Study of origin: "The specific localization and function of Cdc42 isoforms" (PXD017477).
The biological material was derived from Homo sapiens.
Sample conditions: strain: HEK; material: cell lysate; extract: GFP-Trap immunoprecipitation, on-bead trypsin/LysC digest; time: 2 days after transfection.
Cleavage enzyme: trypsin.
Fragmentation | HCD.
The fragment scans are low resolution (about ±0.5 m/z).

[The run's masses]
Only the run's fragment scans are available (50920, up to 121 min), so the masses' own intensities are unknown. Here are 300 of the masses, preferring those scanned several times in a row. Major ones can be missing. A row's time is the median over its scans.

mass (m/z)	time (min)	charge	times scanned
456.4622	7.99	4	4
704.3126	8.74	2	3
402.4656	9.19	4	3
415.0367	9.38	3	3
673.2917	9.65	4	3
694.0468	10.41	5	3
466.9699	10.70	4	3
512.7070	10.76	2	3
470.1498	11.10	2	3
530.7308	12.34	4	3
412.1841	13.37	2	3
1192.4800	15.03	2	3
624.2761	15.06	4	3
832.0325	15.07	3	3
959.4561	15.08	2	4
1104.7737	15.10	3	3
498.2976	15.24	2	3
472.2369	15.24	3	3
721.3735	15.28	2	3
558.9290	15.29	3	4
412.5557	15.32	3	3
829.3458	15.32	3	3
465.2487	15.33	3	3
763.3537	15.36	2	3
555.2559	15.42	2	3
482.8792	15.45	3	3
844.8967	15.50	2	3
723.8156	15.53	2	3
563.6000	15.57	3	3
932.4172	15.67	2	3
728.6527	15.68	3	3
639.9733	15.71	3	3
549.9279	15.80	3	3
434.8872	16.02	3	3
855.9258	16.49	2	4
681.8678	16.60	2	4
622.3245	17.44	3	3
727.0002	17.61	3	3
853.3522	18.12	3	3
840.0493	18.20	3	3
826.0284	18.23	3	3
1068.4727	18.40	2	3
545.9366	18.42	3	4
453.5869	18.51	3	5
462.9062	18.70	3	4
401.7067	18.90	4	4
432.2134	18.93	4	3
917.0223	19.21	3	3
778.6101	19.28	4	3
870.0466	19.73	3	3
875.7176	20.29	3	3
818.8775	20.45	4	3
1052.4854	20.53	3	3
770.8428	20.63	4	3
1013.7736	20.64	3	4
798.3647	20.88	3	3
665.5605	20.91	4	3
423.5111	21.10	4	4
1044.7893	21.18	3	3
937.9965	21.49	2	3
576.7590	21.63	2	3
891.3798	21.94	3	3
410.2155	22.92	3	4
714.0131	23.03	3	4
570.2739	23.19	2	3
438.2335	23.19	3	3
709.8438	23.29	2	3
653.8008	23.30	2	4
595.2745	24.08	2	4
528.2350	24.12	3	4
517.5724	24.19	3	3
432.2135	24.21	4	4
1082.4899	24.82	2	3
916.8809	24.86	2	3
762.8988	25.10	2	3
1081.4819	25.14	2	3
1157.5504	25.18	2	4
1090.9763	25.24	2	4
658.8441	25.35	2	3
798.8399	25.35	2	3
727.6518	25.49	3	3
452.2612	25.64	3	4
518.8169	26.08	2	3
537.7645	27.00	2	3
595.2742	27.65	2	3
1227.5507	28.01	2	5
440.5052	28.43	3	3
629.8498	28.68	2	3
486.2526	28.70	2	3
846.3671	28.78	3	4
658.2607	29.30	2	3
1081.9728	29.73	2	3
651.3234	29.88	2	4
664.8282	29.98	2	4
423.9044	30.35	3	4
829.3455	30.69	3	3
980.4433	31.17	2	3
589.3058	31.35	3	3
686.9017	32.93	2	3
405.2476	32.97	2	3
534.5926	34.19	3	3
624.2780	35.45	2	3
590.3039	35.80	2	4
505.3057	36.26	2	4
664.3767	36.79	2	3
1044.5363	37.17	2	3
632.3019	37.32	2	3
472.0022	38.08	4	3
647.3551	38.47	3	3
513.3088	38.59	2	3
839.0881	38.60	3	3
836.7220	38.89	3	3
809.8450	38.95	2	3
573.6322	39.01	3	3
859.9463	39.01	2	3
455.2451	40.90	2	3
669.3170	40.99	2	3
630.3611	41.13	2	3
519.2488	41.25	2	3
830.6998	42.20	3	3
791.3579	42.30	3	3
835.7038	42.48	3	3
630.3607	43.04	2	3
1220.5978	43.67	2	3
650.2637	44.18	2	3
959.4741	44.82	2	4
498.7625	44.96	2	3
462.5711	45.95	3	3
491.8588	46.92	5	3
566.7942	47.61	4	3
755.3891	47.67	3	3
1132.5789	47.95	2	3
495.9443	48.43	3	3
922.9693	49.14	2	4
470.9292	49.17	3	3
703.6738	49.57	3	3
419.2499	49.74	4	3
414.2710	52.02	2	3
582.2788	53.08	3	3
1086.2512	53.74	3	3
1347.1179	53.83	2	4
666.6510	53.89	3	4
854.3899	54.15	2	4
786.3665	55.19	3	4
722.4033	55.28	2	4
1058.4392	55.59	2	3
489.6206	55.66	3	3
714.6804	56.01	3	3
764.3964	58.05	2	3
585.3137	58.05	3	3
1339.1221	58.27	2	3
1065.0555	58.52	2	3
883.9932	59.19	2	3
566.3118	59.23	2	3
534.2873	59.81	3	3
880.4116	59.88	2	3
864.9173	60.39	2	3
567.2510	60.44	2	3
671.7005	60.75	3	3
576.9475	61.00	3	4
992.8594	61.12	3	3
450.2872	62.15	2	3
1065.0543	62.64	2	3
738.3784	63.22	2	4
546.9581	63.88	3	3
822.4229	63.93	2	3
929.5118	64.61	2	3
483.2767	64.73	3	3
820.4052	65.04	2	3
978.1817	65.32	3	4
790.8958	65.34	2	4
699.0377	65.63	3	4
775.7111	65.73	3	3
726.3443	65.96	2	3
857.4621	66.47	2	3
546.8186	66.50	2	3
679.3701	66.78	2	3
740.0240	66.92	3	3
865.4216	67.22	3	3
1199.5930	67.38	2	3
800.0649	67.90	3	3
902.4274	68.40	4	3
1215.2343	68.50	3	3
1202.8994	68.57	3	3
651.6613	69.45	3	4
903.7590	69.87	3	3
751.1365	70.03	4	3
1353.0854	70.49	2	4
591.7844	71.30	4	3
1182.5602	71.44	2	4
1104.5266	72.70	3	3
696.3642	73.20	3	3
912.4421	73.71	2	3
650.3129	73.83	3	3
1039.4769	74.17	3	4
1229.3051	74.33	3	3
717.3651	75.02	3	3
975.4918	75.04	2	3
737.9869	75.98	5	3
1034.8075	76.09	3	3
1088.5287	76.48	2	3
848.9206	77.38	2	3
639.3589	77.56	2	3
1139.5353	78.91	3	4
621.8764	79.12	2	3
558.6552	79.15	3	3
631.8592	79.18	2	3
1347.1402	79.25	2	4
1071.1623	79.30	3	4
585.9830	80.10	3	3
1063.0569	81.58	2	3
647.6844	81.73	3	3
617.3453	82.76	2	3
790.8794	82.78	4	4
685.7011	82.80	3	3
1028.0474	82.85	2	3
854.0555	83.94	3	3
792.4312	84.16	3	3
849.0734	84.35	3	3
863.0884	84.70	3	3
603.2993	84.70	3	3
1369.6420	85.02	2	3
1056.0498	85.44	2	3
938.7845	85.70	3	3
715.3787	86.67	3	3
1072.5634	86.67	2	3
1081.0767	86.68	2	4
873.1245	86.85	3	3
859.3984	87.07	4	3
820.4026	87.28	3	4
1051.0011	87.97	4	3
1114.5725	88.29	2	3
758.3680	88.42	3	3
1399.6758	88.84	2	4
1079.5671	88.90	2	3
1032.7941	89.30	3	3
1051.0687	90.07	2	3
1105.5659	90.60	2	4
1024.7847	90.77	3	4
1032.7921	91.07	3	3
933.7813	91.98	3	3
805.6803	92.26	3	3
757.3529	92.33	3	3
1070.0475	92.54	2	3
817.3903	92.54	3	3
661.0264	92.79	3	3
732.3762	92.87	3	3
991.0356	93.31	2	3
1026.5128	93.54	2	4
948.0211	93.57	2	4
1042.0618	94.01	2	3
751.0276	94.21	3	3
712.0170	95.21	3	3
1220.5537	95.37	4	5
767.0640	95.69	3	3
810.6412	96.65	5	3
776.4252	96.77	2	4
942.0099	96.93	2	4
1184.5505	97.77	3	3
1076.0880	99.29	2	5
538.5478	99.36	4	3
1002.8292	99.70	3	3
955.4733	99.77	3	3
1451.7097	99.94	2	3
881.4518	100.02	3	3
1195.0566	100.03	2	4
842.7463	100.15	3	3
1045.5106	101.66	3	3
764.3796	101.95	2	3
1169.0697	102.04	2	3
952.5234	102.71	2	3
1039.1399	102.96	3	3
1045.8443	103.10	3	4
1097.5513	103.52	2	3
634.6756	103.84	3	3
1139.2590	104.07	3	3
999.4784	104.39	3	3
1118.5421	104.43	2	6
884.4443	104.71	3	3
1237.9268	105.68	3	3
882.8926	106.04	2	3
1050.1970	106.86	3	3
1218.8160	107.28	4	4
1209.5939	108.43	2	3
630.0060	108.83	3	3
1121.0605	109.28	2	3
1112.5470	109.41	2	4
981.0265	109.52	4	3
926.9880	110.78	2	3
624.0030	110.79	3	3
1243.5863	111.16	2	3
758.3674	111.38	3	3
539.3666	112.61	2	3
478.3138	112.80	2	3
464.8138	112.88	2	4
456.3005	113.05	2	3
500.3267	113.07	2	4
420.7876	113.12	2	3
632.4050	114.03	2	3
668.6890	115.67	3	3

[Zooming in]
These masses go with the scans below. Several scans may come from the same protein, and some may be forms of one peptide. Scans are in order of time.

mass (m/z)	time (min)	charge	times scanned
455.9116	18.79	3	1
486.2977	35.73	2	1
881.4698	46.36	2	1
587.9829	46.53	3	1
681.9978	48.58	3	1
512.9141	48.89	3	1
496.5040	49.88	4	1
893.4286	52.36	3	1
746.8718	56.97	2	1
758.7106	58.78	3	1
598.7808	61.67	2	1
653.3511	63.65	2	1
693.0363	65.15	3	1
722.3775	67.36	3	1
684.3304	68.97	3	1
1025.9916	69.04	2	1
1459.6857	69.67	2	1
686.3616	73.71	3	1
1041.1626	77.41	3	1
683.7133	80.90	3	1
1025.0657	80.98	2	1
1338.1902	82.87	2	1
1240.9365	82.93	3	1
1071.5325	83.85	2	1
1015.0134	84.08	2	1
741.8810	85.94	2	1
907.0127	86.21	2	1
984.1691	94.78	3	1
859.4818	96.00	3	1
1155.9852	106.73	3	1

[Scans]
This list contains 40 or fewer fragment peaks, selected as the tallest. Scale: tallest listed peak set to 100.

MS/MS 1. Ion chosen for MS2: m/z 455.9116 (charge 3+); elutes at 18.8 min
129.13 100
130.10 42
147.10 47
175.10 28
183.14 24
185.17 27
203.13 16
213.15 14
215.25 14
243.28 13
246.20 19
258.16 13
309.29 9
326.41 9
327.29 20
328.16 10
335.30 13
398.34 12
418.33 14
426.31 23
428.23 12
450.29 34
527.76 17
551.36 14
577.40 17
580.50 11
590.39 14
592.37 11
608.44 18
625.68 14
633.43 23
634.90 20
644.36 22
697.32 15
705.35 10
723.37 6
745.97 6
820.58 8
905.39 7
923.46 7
Candidates, best first:
* KVVVCDNGTGFVK	fairly high
Source protein: Actin-related protein 2 (ACTR2, P61160)
Identified fragments:
y1-H2O: 129.13
y1: 147.10
y2: 246.20
b3-H2O: 309.29
b3: 327.29
a4: 398.34
b4: 426.31
y4: 450.29
y5: 551.36
y6-H2O: 590.39
y6: 608.44
b6: 644.36
y7-NH3: 705.35
y9-NH3: 923.46

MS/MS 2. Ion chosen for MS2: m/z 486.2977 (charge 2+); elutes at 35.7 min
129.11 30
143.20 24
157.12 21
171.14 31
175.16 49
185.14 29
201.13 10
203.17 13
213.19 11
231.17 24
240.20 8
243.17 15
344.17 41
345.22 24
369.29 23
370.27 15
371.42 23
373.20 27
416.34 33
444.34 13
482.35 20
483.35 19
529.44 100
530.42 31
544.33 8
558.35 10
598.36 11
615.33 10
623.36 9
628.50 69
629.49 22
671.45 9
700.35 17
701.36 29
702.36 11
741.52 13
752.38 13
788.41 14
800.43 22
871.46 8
Candidates, best first:
* DDLVLLKR	high
Source protein: Syntaxin-17 (STX17, P56962)
Identified fragments:
y1-H2O: 157.12
y1: 175.16
a2: 203.17
b2-H2O: 213.19
b2: 231.17
b3: 344.17
y6²⁺: 371.42
y3: 416.34
y4: 529.44
y4 isotope: 530.42
y5: 628.50
y5 isotope: 629.49
y6: 741.52

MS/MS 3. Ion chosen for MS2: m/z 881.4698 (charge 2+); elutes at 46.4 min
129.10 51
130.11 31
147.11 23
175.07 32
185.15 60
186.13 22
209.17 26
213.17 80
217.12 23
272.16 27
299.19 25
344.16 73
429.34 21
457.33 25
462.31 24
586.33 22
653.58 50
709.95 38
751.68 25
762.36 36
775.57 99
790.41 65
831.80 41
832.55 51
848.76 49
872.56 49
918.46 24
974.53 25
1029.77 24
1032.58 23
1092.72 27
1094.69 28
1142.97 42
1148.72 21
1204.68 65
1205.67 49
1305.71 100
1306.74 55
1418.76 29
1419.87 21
Candidates, best first:
* VIMITGDNKGTAVAICR	fairly high
Source protein: Sarcoplasmic/endoplasmic reticulum calcium ATPase 2 (ATP2A2, P16615)
Identified fragments:
y1: 175.07
a2: 185.15
b2: 213.17
b3: 344.16
a4: 429.34
b4: 457.33
y4: 462.31
y13²⁺: 653.58
y14²⁺: 709.95
y15²⁺: 775.57
y8: 790.41
y16²⁺: 831.80
precursor-H2O²⁺: 872.56
y9: 918.46
y10: 1032.58
y12: 1204.68
y12 isotope: 1205.67
y13: 1305.71
y13 isotope: 1306.74
y14: 1418.76
y14 isotope: 1419.87

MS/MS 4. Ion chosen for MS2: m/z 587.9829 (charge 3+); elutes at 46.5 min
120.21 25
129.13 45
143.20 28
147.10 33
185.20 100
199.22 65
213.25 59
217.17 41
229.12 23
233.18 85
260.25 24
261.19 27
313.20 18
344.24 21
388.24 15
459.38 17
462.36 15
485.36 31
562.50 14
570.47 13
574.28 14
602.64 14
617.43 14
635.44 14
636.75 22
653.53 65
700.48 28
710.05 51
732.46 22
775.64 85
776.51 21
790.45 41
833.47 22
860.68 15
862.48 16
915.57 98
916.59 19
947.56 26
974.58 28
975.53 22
The same neutral mass as scan 3, at another charge and at about the same time. Shared peaks include scan 3's b2, b3, y4, y8, y13²⁺, y14²⁺ and y15²⁺.
Candidates, best first:
* VIMITGDNKGTAVAICR	fairly high
Source protein: Sarcoplasmic/endoplasmic reticulum calcium ATPase 2 (ATP2A2, P16615)
Identified fragments:
a2: 185.20
b2: 213.25
y2-H2O: 260.25
y2-NH3: 261.19
b3: 344.24
y4: 462.36
y11²⁺: 574.28
y12²⁺: 602.64
y13²⁺: 653.53
y14²⁺: 710.05
y15²⁺: 775.64
y8: 790.45

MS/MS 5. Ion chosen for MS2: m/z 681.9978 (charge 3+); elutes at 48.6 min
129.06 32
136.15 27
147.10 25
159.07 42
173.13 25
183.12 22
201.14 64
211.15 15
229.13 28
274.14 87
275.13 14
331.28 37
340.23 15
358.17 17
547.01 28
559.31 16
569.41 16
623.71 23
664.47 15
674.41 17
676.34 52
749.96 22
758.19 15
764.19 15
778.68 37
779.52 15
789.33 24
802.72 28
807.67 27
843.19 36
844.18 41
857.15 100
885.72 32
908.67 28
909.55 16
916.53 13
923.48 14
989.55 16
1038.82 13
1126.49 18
Candidates, best first:
* EVEMGPFKHTVDDGLDVR	high
Source protein: Cullin-associated NEDD8-dissociated protein 2 (CAND2, O75155)
Identified fragments:
a2: 201.14
b2-H2O: 211.15
b2: 229.13
y2: 274.14
b3: 358.17
y5: 559.31
y6: 674.41
precursor-H2O³⁺: 676.34
y13²⁺: 749.96
y14²⁺: 778.68
y7: 789.33
y15²⁺: 844.18
b16²⁺: 885.72
y16²⁺: 908.67
y9: 989.55
y10: 1126.49

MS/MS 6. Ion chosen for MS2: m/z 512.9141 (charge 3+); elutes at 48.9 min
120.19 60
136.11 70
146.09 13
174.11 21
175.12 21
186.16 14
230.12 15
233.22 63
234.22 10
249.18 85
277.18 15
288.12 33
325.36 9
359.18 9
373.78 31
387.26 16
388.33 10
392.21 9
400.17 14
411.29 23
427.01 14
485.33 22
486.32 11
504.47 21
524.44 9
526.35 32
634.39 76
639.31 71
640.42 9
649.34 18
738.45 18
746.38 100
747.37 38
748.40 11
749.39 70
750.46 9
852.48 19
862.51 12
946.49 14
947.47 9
Candidates, best first:
* FLNDTSLPHSCFR	fairly high
Source protein: Unconventional myosin-Ib (MYO1B, O43795)
Identified fragments:
imm F: 120.19
y1: 175.12
a2: 233.22
y5²⁺: 325.36
y6²⁺: 373.78
b7-H2O²⁺: 387.26
b9-H2O²⁺: 504.47
y9²⁺: 524.44
y5: 649.34
y6: 746.38
y6 isotope: 747.37
y8: 946.49
y8 isotope: 947.47

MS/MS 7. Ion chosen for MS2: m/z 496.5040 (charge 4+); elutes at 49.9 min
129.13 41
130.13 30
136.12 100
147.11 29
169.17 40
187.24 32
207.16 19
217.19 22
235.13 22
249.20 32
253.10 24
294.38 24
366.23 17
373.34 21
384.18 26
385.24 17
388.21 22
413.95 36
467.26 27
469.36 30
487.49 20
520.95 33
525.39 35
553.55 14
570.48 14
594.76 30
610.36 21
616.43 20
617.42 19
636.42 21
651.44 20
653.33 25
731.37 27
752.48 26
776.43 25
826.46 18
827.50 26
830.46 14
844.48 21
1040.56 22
Candidates, best first:
* LMDHIYAVCGQVQHLQK	fairly high
Source protein: Conserved oligomeric Golgi complex subunit 5 (COG5, Q9UP83)
Identified fragments:
y1-H2O: 129.13
imm Y: 136.12
y1: 147.11
a2: 217.19
b4²⁺: 249.20
y3: 388.21
y8²⁺: 469.36
y9²⁺: 520.95
y4: 525.39
y10²⁺: 570.48
b5: 610.36
b11²⁺: 616.43
y5-NH3: 636.42
y5: 653.33
y6: 752.48
b7-H2O: 826.46
b7: 844.48
y9: 1040.56

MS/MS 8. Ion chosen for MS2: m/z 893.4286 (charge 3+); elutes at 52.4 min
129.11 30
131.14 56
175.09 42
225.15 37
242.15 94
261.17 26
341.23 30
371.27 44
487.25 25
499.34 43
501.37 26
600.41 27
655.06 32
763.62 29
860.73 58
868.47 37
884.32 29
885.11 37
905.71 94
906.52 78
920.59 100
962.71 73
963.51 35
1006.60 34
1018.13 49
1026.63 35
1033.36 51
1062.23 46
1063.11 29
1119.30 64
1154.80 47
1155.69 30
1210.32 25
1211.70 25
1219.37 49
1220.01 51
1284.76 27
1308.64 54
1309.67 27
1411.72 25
Candidates, best first:
* LQEANAQLAEQACPHDVEMTPVQR	fairly high
Source protein: Lethal(2) giant larvae protein homolog 1 (LLGL1, Q15334)
Identified fragments:
y1: 175.09
b2-NH3: 225.15
b2: 242.15
b3: 371.27
y4: 499.34
y5: 600.41
y11²⁺: 655.06
b16²⁺: 860.73
b8: 868.47
y16²⁺: 905.71
y17²⁺: 962.71
y18²⁺: 1026.63
y19²⁺: 1062.23
y20²⁺: 1119.30
y21²⁺: 1154.80
y22-H2O²⁺: 1210.32
y10: 1211.70
y22²⁺: 1219.37
y11: 1308.64
y11 isotope: 1309.67
y12: 1411.72

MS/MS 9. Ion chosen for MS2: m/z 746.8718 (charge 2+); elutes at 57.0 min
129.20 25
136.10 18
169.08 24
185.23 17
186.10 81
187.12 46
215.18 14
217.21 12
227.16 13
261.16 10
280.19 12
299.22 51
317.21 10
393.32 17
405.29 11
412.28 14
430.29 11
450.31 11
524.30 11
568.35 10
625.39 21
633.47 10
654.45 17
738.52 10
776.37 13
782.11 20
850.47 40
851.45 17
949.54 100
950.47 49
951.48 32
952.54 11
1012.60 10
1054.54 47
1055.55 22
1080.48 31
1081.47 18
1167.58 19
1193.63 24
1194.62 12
Candidates, best first:
* EPVICTPVSSGFEK	fairly high
Source protein: Gem-associated protein 5 (GEMIN5, Q8TEQ6)
Identified fragments:
y1-H2O: 129.20
b2: 227.16
y3-H2O: 405.29
b5-H2O: 524.30
b6-H2O: 625.39
y6: 654.45
y8: 850.47
y8 isotope: 851.45
y9: 951.48
y9 isotope: 952.54
y10: 1054.54
y10 isotope: 1055.55
y11: 1167.58

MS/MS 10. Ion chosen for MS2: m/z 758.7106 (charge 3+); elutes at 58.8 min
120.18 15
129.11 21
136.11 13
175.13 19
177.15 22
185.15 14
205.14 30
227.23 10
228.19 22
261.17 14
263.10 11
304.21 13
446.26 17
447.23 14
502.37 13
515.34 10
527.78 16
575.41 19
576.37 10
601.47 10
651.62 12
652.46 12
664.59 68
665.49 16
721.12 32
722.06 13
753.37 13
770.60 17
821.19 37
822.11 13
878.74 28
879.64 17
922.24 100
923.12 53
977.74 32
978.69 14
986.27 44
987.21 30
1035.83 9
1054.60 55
Candidates, best first:
* GFVQSDTVLPSPIRSDEPACR	fairly high
Source protein: Palmitoyltransferase ZDHHC18 (ZDHHC18, Q9NUE0)
Identified fragments:
imm F: 120.18
y1: 175.13
a2: 177.15
b2: 205.14
y2-NH3: 261.17
b3: 304.21
y4: 446.26
y5: 575.41
y5 isotope: 576.37
y12²⁺: 664.59
y13²⁺: 721.12
y14²⁺: 770.60
y15²⁺: 821.19
y16²⁺: 878.74
y17²⁺: 922.24
y18²⁺: 986.27
y19²⁺: 1035.83

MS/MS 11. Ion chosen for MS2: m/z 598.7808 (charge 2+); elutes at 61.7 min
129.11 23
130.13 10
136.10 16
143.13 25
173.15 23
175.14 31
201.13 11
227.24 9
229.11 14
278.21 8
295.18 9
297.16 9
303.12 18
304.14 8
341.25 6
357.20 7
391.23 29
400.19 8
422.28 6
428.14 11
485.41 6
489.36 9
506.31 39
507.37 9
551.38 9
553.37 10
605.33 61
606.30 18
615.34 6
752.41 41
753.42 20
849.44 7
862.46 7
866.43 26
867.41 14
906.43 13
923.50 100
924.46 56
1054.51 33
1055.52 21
Candidates, best first:
* AAMGNFVDLCR	fairly high
Source protein: tRNA (uracil-5-)-methyltransferase homolog A (TRMT2A, Q8IZ69)
Identified fragments:
b2: 143.13
y1: 175.14
y2: 278.21
a4 or y5²⁺: 303.12
y3: 391.23
b5-NH3: 428.14
y4: 506.31
y4 isotope: 507.37
y5: 605.33
y5 isotope: 606.30
y6: 752.41
y6 isotope: 753.42
y7-NH3: 849.44
y7: 866.43
y7 isotope: 867.41
y8-NH3: 906.43
y8: 923.50
y8 isotope: 924.46
y9: 1054.51
y9 isotope: 1055.52

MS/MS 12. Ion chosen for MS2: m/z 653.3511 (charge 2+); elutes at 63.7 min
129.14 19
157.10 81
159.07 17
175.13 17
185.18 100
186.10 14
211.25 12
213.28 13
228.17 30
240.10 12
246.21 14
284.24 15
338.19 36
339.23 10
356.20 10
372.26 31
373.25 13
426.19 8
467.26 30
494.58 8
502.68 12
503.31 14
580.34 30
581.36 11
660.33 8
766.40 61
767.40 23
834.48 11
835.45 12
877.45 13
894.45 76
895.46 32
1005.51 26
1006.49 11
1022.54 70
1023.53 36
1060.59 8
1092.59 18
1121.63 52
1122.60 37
Candidates, best first:
* AIVQQWLEYR	high
Source protein: Eukaryotic translation elongation factor 1 epsilon-1 (EEF1E1, O43324)
Identified fragments:
a2 or y1-H2O: 157.10
imm W: 159.07
y1: 175.13
b2: 185.18
b3: 284.24
y2: 338.19
y3: 467.26
y4: 580.34
y4 isotope: 581.36
y5: 766.40
y5 isotope: 767.40
y6-NH3: 877.45
y6: 894.45
y6 isotope: 895.46
y7-NH3: 1005.51
y7-NH3 isotope: 1006.49
y7: 1022.54
y7 isotope: 1023.53
y8: 1121.63
y8 isotope: 1122.60

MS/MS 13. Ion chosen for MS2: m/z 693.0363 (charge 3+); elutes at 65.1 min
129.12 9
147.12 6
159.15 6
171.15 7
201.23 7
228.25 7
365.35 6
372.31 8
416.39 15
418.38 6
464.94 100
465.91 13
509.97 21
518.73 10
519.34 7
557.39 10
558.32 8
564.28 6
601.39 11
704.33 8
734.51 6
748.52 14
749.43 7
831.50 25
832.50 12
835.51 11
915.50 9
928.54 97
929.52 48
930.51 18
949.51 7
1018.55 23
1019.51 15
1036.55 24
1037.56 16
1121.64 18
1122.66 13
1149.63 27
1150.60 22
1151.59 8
Candidates, best first:
* ARPYLFSNSLPPAVVGCASK	fairly high
Source protein: 2-amino-3-ketobutyrate coenzyme A ligase, mitochondrial (GCAT, O75600)
Identified fragments:
y1-H2O: 129.12
y1: 147.12
b2: 228.25
y9²⁺: 416.39
b7²⁺: 418.38
y10²⁺: 464.94
b9²⁺: 518.73
y6: 564.28
b5: 601.39
y8: 734.51
b6 or b14-H2O²⁺: 748.52
y9: 831.50
y9 isotope: 832.50
b7 or b16²⁺: 835.51
y10: 928.54
y10 isotope: 929.52
b8: 949.51
b9-H2O: 1018.55
b9: 1036.55
b9 isotope: 1037.56
b10: 1149.63
b10 isotope: 1150.60

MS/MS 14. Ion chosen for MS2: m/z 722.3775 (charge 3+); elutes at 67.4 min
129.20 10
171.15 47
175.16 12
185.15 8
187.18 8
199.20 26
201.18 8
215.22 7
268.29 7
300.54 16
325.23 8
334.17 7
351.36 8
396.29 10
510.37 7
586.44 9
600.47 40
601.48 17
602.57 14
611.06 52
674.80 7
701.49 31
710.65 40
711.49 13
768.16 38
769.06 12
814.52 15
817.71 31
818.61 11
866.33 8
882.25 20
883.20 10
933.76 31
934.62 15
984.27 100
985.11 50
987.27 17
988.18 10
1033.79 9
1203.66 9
Candidates, best first:
* VVTCEVDAQPPELGRPLWR	fairly high
Source protein: Catechol O-methyltransferase domain-containing protein 1 (COMTD1, Q86VU5)
Identified fragments:
a2: 171.15
y1: 175.16
b2: 199.20
b3: 300.54
y10²⁺: 611.06
y11²⁺: 674.80
y12²⁺: 710.65
y13²⁺: 768.16
y14²⁺: 817.71
y15²⁺: 882.25
y16²⁺: 933.76
y17²⁺: 984.27
b18-H2O²⁺: 987.27
y18²⁺: 1033.79

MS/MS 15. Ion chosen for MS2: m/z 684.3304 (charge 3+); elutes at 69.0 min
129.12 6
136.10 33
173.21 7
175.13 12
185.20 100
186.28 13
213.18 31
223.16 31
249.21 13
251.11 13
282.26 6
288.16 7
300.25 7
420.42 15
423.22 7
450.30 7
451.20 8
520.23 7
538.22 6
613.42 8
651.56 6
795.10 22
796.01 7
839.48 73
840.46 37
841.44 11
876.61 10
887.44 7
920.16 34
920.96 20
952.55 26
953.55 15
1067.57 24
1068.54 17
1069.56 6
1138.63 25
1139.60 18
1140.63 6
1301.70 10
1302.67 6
Candidates, best first:
* VISYGDDYADLPEYFKR	high
Source protein: Protein FAM118B (FAM118B, Q9BPY3)
Identified fragments:
imm Y: 136.10
y1: 175.13
a2: 185.20
b2: 213.18
b3-H2O: 282.26
b3: 300.25
y6²⁺: 420.42
y3: 450.30
b5: 520.23
y4: 613.42
y13²⁺: 795.10
y6: 839.48
y6 isotope: 840.46
y14²⁺: 876.61
y15²⁺: 920.16
y7: 952.55
y7 isotope: 953.55
y8: 1067.57
y8 isotope: 1068.54
y9: 1138.63
y9 isotope: 1139.60
y10: 1301.70
y10 isotope: 1302.67

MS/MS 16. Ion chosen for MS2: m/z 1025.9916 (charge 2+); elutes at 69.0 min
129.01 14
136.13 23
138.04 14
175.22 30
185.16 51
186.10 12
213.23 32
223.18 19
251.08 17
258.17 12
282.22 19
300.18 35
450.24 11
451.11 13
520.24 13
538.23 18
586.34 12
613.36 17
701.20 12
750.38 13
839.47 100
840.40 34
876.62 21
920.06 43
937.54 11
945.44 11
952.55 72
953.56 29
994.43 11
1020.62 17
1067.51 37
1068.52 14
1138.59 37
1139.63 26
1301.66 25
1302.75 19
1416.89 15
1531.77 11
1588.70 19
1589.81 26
The same neutral mass as scan 15, at another charge and at about the same time. Recurring here: scan 15's y4, y6, y7, y8, y9, y10, y14²⁺ and y15²⁺.
Candidates, best first:
* VISYGDDYADLPEYFKR	high
Source protein: Protein FAM118B (FAM118B, Q9BPY3)
Identified fragments:
imm Y: 136.13
y1: 175.22
a2: 185.16
b2: 213.23
b3-H2O: 282.22
b3: 300.18
y3: 450.24
b5: 520.24
y4: 613.36
b7: 750.38
y6: 839.47
y6 isotope: 840.40
y14²⁺: 876.62
y15²⁺: 920.06
y7: 952.55
y7 isotope: 953.56
y8: 1067.51
y8 isotope: 1068.52
y9: 1138.59
y9 isotope: 1139.63
y10: 1301.66
y10 isotope: 1302.75
y11: 1416.89
y12: 1531.77
y13: 1588.70

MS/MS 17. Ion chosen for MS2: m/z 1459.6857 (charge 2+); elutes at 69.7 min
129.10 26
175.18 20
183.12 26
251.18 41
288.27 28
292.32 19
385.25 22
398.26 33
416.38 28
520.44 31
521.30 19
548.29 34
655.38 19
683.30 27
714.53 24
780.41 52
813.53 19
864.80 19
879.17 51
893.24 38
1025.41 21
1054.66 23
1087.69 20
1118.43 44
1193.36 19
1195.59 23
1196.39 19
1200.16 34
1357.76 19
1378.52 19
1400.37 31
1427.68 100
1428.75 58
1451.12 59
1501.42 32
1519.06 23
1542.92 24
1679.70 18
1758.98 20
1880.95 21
Candidates, best first:
* YKVEYPIMYSTDPENGHIFNCIQR picked at isotope +1	medium
* YKVEYPIMYSTDPEN[+0.9840]GHIFNCIQR	very low
The 1 Da shift has two readings: isotope or deamidation.
Source protein: Glutathione S-transferase 3, mitochondrial (MGST3, O14880)
Identified fragments under the best match:
y1: 175.18
b2: 292.32
y3-H2O: 398.26
y3: 416.38
b4: 520.44
a5: 655.38
b5: 683.30
y12²⁺: 714.53
y6 or b6: 780.41
y14-H2O²⁺: 813.53
y7 or b7: 893.24
y9: 1087.69
y19²⁺: 1118.43
b11-H2O: 1357.76
y12: 1427.68
y12 isotope: 1428.75
precursor-NH3²⁺: 1451.12
y13: 1542.92

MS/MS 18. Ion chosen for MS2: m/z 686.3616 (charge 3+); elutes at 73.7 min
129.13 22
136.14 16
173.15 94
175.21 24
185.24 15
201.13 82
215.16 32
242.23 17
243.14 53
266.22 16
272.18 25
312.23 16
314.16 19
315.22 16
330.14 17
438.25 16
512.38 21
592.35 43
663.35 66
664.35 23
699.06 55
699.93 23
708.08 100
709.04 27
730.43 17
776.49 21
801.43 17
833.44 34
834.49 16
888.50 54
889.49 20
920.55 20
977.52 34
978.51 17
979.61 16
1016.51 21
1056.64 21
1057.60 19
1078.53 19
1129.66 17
Candidates, best first:
* TVLSELPPAATGSGLATNVCR	fairly high
Source protein: Cullin-associated NEDD8-dissociated protein 2 (CAND2, O75155)
Identified fragments:
a2: 173.15
y1: 175.21
b2: 201.13
b3: 314.16
b5-H2O: 512.38
y5: 592.35
y6: 663.35
y6 isotope: 664.35
y15-H2O²⁺: 699.06
y15²⁺: 708.08
y7: 776.49
y8: 833.44
y8 isotope: 834.49
y9: 920.55
y10: 977.52
y11: 1078.53

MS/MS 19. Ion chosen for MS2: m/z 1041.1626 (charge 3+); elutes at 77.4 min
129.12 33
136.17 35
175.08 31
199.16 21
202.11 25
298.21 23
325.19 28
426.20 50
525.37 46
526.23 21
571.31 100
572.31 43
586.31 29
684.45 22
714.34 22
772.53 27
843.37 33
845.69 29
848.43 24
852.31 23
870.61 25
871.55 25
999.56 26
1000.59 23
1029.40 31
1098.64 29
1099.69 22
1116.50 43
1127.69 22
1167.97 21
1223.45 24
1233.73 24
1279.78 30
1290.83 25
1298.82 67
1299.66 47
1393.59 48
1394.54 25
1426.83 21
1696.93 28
Candidates, best first:
* TPVQVPLPHPMQMSALGGYSSVSSCNGYGR picked at isotope +1	fairly high
Source protein: Forkhead box protein O1 (FOXO1, Q12778)
Identified fragments:
imm Y: 136.17
y1: 175.08
b2: 199.16
b3: 298.21
b4: 426.20
b5: 525.37
b5 isotope: 526.23
b14²⁺: 772.53
y8: 843.37
y10: 1029.40
y11: 1116.50
y25²⁺: 1298.82
y14: 1393.59
y14 isotope: 1394.54

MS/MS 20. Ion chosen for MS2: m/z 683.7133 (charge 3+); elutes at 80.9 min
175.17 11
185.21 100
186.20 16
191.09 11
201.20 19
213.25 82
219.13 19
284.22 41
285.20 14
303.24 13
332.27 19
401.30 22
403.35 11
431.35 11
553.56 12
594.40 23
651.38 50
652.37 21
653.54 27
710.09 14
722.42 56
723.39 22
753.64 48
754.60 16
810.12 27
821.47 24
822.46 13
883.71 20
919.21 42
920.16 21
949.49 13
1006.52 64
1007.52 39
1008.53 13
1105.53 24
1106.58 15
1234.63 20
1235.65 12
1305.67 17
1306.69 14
Candidates, best first:
* VLAFLSLAEVGQVAGPGHQR	high
Source protein: Cullin-associated NEDD8-dissociated protein 2 (CAND2, O75155)
Identified fragments:
y1: 175.17
a2: 185.21
b2: 213.25
b3: 284.22
y2: 303.24
b4: 431.35
y11²⁺: 553.56
y5: 594.40
y6: 651.38
y6 isotope: 652.37
y13²⁺: 653.54
y14²⁺: 710.09
y7: 722.42
y7 isotope: 723.39
y15²⁺: 753.64
y16²⁺: 810.12
y8: 821.47
y8 isotope: 822.46
y17²⁺: 883.71
y18²⁺: 919.21
y9: 949.49
y10: 1006.52
y10 isotope: 1007.52
y11: 1105.53
y11 isotope: 1106.58
y12: 1234.63
y12 isotope: 1235.65
y13: 1305.67
y13 isotope: 1306.69

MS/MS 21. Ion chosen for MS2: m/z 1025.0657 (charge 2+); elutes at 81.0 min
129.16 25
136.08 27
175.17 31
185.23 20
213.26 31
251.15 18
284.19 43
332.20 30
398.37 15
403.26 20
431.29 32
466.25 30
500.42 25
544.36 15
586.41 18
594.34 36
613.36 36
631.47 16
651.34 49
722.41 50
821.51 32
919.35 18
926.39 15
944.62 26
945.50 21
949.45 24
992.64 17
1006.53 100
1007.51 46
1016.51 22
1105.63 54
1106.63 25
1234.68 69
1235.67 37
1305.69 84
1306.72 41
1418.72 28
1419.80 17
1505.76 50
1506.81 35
The same neutral mass as scan 20, in a different charge state and at about the same time. Shared peaks include scan 20's y7, y8, y9, y10, y11, y12, y13 and y18²⁺.
Candidates, best first:
* VLAFLSLAEVGQVAGPGHQR	high
Source protein: Cullin-associated NEDD8-dissociated protein 2 (CAND2, O75155)
Identified fragments:
y1: 175.17
a2: 185.23
b2: 213.26
b3: 284.19
a4: 403.26
b4: 431.29
b5: 544.36
y5: 594.34
b6-H2O: 613.36
b6: 631.47
y6: 651.34
y7: 722.41
y8: 821.51
y18²⁺: 919.35
b9: 944.62
y9: 949.45
y10: 1006.53
y10 isotope: 1007.51
y11: 1105.63
y11 isotope: 1106.63
y12: 1234.68
y12 isotope: 1235.67
y13: 1305.69
y13 isotope: 1306.72
y14: 1418.72
y14 isotope: 1419.80
y15: 1505.76
y15 isotope: 1506.81

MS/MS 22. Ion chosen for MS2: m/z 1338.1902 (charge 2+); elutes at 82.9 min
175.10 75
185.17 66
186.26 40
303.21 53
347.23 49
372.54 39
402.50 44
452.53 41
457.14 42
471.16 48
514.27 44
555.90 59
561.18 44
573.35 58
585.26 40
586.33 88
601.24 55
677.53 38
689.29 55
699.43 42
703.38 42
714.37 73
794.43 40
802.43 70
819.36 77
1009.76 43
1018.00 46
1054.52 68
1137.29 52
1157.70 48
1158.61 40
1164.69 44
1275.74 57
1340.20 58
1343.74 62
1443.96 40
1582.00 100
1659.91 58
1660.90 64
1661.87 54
Candidates, best first:
* LGNNCVFAPADVTSEKDVQTALALAK	low
Source protein: 3-hydroxyacyl-CoA dehydrogenase type-2 (HSD17B10, Q99714), if the peptide is right
Identified fragments:
y4: 402.50
y6: 586.33
b6: 601.24
b8: 819.36
y11: 1157.70
y11 isotope: 1158.61

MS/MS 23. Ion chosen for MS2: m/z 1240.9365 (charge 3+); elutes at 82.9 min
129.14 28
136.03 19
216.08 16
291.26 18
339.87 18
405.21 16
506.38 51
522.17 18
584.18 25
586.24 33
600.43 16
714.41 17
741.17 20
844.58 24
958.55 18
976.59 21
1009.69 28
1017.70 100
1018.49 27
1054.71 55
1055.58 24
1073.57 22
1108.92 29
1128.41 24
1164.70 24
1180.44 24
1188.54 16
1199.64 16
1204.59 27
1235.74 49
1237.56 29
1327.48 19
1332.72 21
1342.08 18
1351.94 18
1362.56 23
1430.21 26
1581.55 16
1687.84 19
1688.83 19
Candidates, best first: no peptide assigned

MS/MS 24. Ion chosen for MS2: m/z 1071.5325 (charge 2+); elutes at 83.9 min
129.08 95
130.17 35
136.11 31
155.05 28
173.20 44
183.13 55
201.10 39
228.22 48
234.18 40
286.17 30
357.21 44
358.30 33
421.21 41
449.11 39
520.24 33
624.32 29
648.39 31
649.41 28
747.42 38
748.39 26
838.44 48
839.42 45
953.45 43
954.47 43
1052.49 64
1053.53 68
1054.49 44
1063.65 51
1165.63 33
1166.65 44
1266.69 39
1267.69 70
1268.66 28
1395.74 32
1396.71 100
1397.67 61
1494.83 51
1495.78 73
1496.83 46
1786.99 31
Candidates, best first:
* VKEYQVETIVDTLCTNMR	fairly high
Source protein: Cullin-associated NEDD8-dissociated protein 2 (CAND2, O75155)
Identified fragments:
imm Y: 136.11
b2: 228.22
b3: 357.21
b4: 520.24
y5: 624.32
b5: 648.39
b6: 747.42
y7: 838.44
y8: 953.45
y9: 1052.49
y10: 1165.63
y11: 1266.69
y12: 1395.74
y13: 1494.83

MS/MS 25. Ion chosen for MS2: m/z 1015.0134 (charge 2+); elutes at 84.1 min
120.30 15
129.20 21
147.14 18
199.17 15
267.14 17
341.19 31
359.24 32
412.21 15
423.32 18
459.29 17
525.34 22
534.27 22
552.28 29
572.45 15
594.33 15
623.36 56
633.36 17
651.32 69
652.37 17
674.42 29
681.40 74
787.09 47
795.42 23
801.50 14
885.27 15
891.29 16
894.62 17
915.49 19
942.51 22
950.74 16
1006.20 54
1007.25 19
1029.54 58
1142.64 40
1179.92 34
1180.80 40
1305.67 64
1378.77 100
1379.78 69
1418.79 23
Candidates, best first:
* EMGPHVPNVTSLCLQYIK	fairly high
Source protein: Cullin-associated NEDD8-dissociated protein 2 (CAND2, O75155)
Identified fragments:
y1-H2O: 129.20
y1: 147.14
y3: 423.32
b5-H2O or y4-NH3: 534.27
b5: 552.28
a6: 623.36
b6-H2O: 633.36
b6: 651.32
b6 isotope: 652.37
y16²⁺: 885.27
y17²⁺: 950.74
precursor-H2O²⁺: 1006.20
y12: 1378.77
y12 isotope: 1379.78

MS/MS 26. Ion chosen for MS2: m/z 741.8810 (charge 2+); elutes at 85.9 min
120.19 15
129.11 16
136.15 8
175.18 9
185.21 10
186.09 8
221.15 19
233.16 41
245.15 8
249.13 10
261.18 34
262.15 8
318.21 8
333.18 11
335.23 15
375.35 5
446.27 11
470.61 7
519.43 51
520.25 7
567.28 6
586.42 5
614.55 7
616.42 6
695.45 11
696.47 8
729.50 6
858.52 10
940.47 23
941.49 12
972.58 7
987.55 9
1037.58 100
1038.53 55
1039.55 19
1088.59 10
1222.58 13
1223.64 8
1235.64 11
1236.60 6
Candidates, best first:
* LFGQPPCAFVTFR	fairly high
Source protein: tRNA (uracil-5-)-methyltransferase homolog A (TRMT2A, Q8IZ69)
Identified fragments:
imm F: 120.19
y1: 175.18
a2: 233.16
b2: 261.18
b3: 318.21
b4: 446.27
y8²⁺: 470.61
y9²⁺: 519.43
y8: 940.47
y8 isotope: 941.49
y9: 1037.58
y9 isotope: 1038.53
y11: 1222.58
y11 isotope: 1223.64

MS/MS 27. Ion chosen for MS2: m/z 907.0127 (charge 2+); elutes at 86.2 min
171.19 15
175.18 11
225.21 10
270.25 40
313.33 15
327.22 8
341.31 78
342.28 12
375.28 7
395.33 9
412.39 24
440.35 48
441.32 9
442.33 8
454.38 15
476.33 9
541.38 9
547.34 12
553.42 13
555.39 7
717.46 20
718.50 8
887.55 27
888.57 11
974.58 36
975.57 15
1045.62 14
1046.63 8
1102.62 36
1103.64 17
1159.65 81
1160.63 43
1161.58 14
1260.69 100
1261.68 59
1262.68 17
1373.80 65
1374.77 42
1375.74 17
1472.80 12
Candidates, best first:
* GLVAVITGGASGLGLATAER	high
Source protein: 3-hydroxyacyl-CoA dehydrogenase type-2 (HSD17B10, Q99714)
Identified fragments:
b2: 171.19
y1: 175.18
b3: 270.25
a4: 313.33
b4: 341.31
y3: 375.28
a5: 412.39
b5: 440.35
b5 isotope: 441.32
y4: 476.33
y5: 547.34
b6: 553.42
y7: 717.46
y7 isotope: 718.50
y9: 887.55
y9 isotope: 888.57
y10: 974.58
y10 isotope: 975.57
y11: 1045.62
y11 isotope: 1046.63
y12: 1102.62
y12 isotope: 1103.64
y13: 1159.65
y13 isotope: 1160.63
y14: 1260.69
y14 isotope: 1261.68
y15: 1373.80
y15 isotope: 1374.77
y16: 1472.80

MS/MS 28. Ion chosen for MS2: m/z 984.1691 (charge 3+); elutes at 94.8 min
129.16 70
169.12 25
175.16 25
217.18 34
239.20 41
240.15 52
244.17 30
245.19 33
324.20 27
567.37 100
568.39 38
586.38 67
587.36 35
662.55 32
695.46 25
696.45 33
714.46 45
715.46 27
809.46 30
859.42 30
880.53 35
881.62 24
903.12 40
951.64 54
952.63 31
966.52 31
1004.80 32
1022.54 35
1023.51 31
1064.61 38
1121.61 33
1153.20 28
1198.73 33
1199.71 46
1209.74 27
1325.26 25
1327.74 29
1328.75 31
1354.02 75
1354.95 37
Against scan 12, this peptide measures about 1644.80 Da heavier. The peaks in common include that scan's y1, y7 and y8.
Candidates, best first:
* [-17.0265]-QANKEYLLGSTAEEKAIVQQWLEYR	medium
Source protein: Eukaryotic translation elongation factor 1 epsilon-1 (EEF1E1, O43324), if the peptide is right
Identified fragments:
y1: 175.16
b16²⁺: 859.42
y17²⁺: 1004.80
y7: 1022.54
y8: 1121.61
y22²⁺: 1327.74

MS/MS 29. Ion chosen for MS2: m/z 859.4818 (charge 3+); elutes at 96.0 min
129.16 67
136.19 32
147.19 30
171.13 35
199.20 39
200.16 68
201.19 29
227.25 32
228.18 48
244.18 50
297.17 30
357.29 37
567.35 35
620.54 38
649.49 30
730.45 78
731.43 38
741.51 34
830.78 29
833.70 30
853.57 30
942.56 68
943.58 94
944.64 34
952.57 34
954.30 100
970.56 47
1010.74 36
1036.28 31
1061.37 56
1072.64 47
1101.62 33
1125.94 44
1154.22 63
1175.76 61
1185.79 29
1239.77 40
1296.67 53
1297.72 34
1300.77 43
Candidates, best first:
* LGVGETLGALNAALGPGGPVWIKETR	fairly high
Source protein: DALR anticodon-binding domain-containing protein 3 (DALRD3, Q5D0E6)
Identified fragments:
b2: 171.13
y11²⁺: 620.54
y16²⁺: 833.70
precursor-H2O³⁺: 853.57
y19²⁺: 954.30
y20²⁺: 1010.74
y21²⁺: 1061.37
y22²⁺: 1125.94
y23²⁺: 1154.22
y11: 1239.77
y12: 1296.67
y12 isotope: 1297.72

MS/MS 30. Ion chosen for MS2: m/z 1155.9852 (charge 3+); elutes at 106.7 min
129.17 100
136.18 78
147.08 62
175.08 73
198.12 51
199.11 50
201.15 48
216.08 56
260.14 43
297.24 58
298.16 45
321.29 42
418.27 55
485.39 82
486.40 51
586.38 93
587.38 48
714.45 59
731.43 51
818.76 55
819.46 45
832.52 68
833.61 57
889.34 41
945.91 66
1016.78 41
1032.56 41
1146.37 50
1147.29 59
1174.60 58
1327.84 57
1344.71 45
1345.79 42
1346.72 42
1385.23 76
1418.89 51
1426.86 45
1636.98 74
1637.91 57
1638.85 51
Candidates, best first: not identified

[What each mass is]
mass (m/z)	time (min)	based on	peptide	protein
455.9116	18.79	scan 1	KVVVCDNGTGFVK	ACTR2
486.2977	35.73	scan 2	DDLVLLKR	STX17
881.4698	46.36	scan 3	VIMITGDNKGTAVAICR	ATP2A2
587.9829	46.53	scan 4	VIMITGDNKGTAVAICR	ATP2A2
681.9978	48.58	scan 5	EVEMGPFKHTVDDGLDVR	CAND2
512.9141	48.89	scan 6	FLNDTSLPHSCFR	MYO1B
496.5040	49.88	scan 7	LMDHIYAVCGQVQHLQK	COG5
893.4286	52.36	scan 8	LQEANAQLAEQACPHDVEMTPVQR	LLGL1
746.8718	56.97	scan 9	EPVICTPVSSGFEK	GEMIN5
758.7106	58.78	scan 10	GFVQSDTVLPSPIRSDEPACR	ZDHHC18
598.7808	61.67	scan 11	AAMGNFVDLCR	TRMT2A
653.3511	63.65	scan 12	AIVQQWLEYR	EEF1E1
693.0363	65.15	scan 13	ARPYLFSNSLPPAVVGCASK	GCAT
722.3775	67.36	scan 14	VVTCEVDAQPPELGRPLWR	COMTD1
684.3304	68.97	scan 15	VISYGDDYADLPEYFKR	FAM118B
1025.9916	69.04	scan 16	VISYGDDYADLPEYFKR	FAM118B
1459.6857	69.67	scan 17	YKVEYPIMYSTDPENGHIFNCIQR picked at isotope +1 (uncertain)	MGST3
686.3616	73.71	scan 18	TVLSELPPAATGSGLATNVCR	CAND2
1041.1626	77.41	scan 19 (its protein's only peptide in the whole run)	TPVQVPLPHPMQMSALGGYSSVSSCNGYGR picked at isotope +1	FOXO1 (rests on one peptide)
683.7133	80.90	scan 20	VLAFLSLAEVGQVAGPGHQR	CAND2
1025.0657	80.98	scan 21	VLAFLSLAEVGQVAGPGHQR	CAND2
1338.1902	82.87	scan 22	LGNNCVFAPADVTSEKDVQTALALAK (uncertain)	HSD17B10, if the peptide is right
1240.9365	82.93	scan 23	unknown	-
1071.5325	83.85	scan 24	VKEYQVETIVDTLCTNMR	CAND2
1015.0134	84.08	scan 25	EMGPHVPNVTSLCLQYIK	CAND2
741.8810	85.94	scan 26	LFGQPPCAFVTFR	TRMT2A
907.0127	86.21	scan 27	GLVAVITGGASGLGLATAER	HSD17B10
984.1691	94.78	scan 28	[-17.0265]-QANKEYLLGSTAEEKAIVQQWLEYR (uncertain)	EEF1E1, if the peptide is right
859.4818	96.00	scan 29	LGVGETLGALNAALGPGGPVWIKETR	DALRD3
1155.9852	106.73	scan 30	unknown	-

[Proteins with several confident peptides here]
- Scans 5, 18, 20, 21, 24 and 25: 5 peptides of Cullin-associated NEDD8-dissociated protein 2 (CAND2, O75155). These scans cover residues 79-96, 112-132, 292-309, 841-860 and 1070-1087 of its 1236 residues.
- Scans 11 and 26: 2 peptides of tRNA (uracil-5-)-methyltransferase homolog A (TRMT2A, Q8IZ69). These scans cover residues 105-117 and 542-552 of its 625 residues.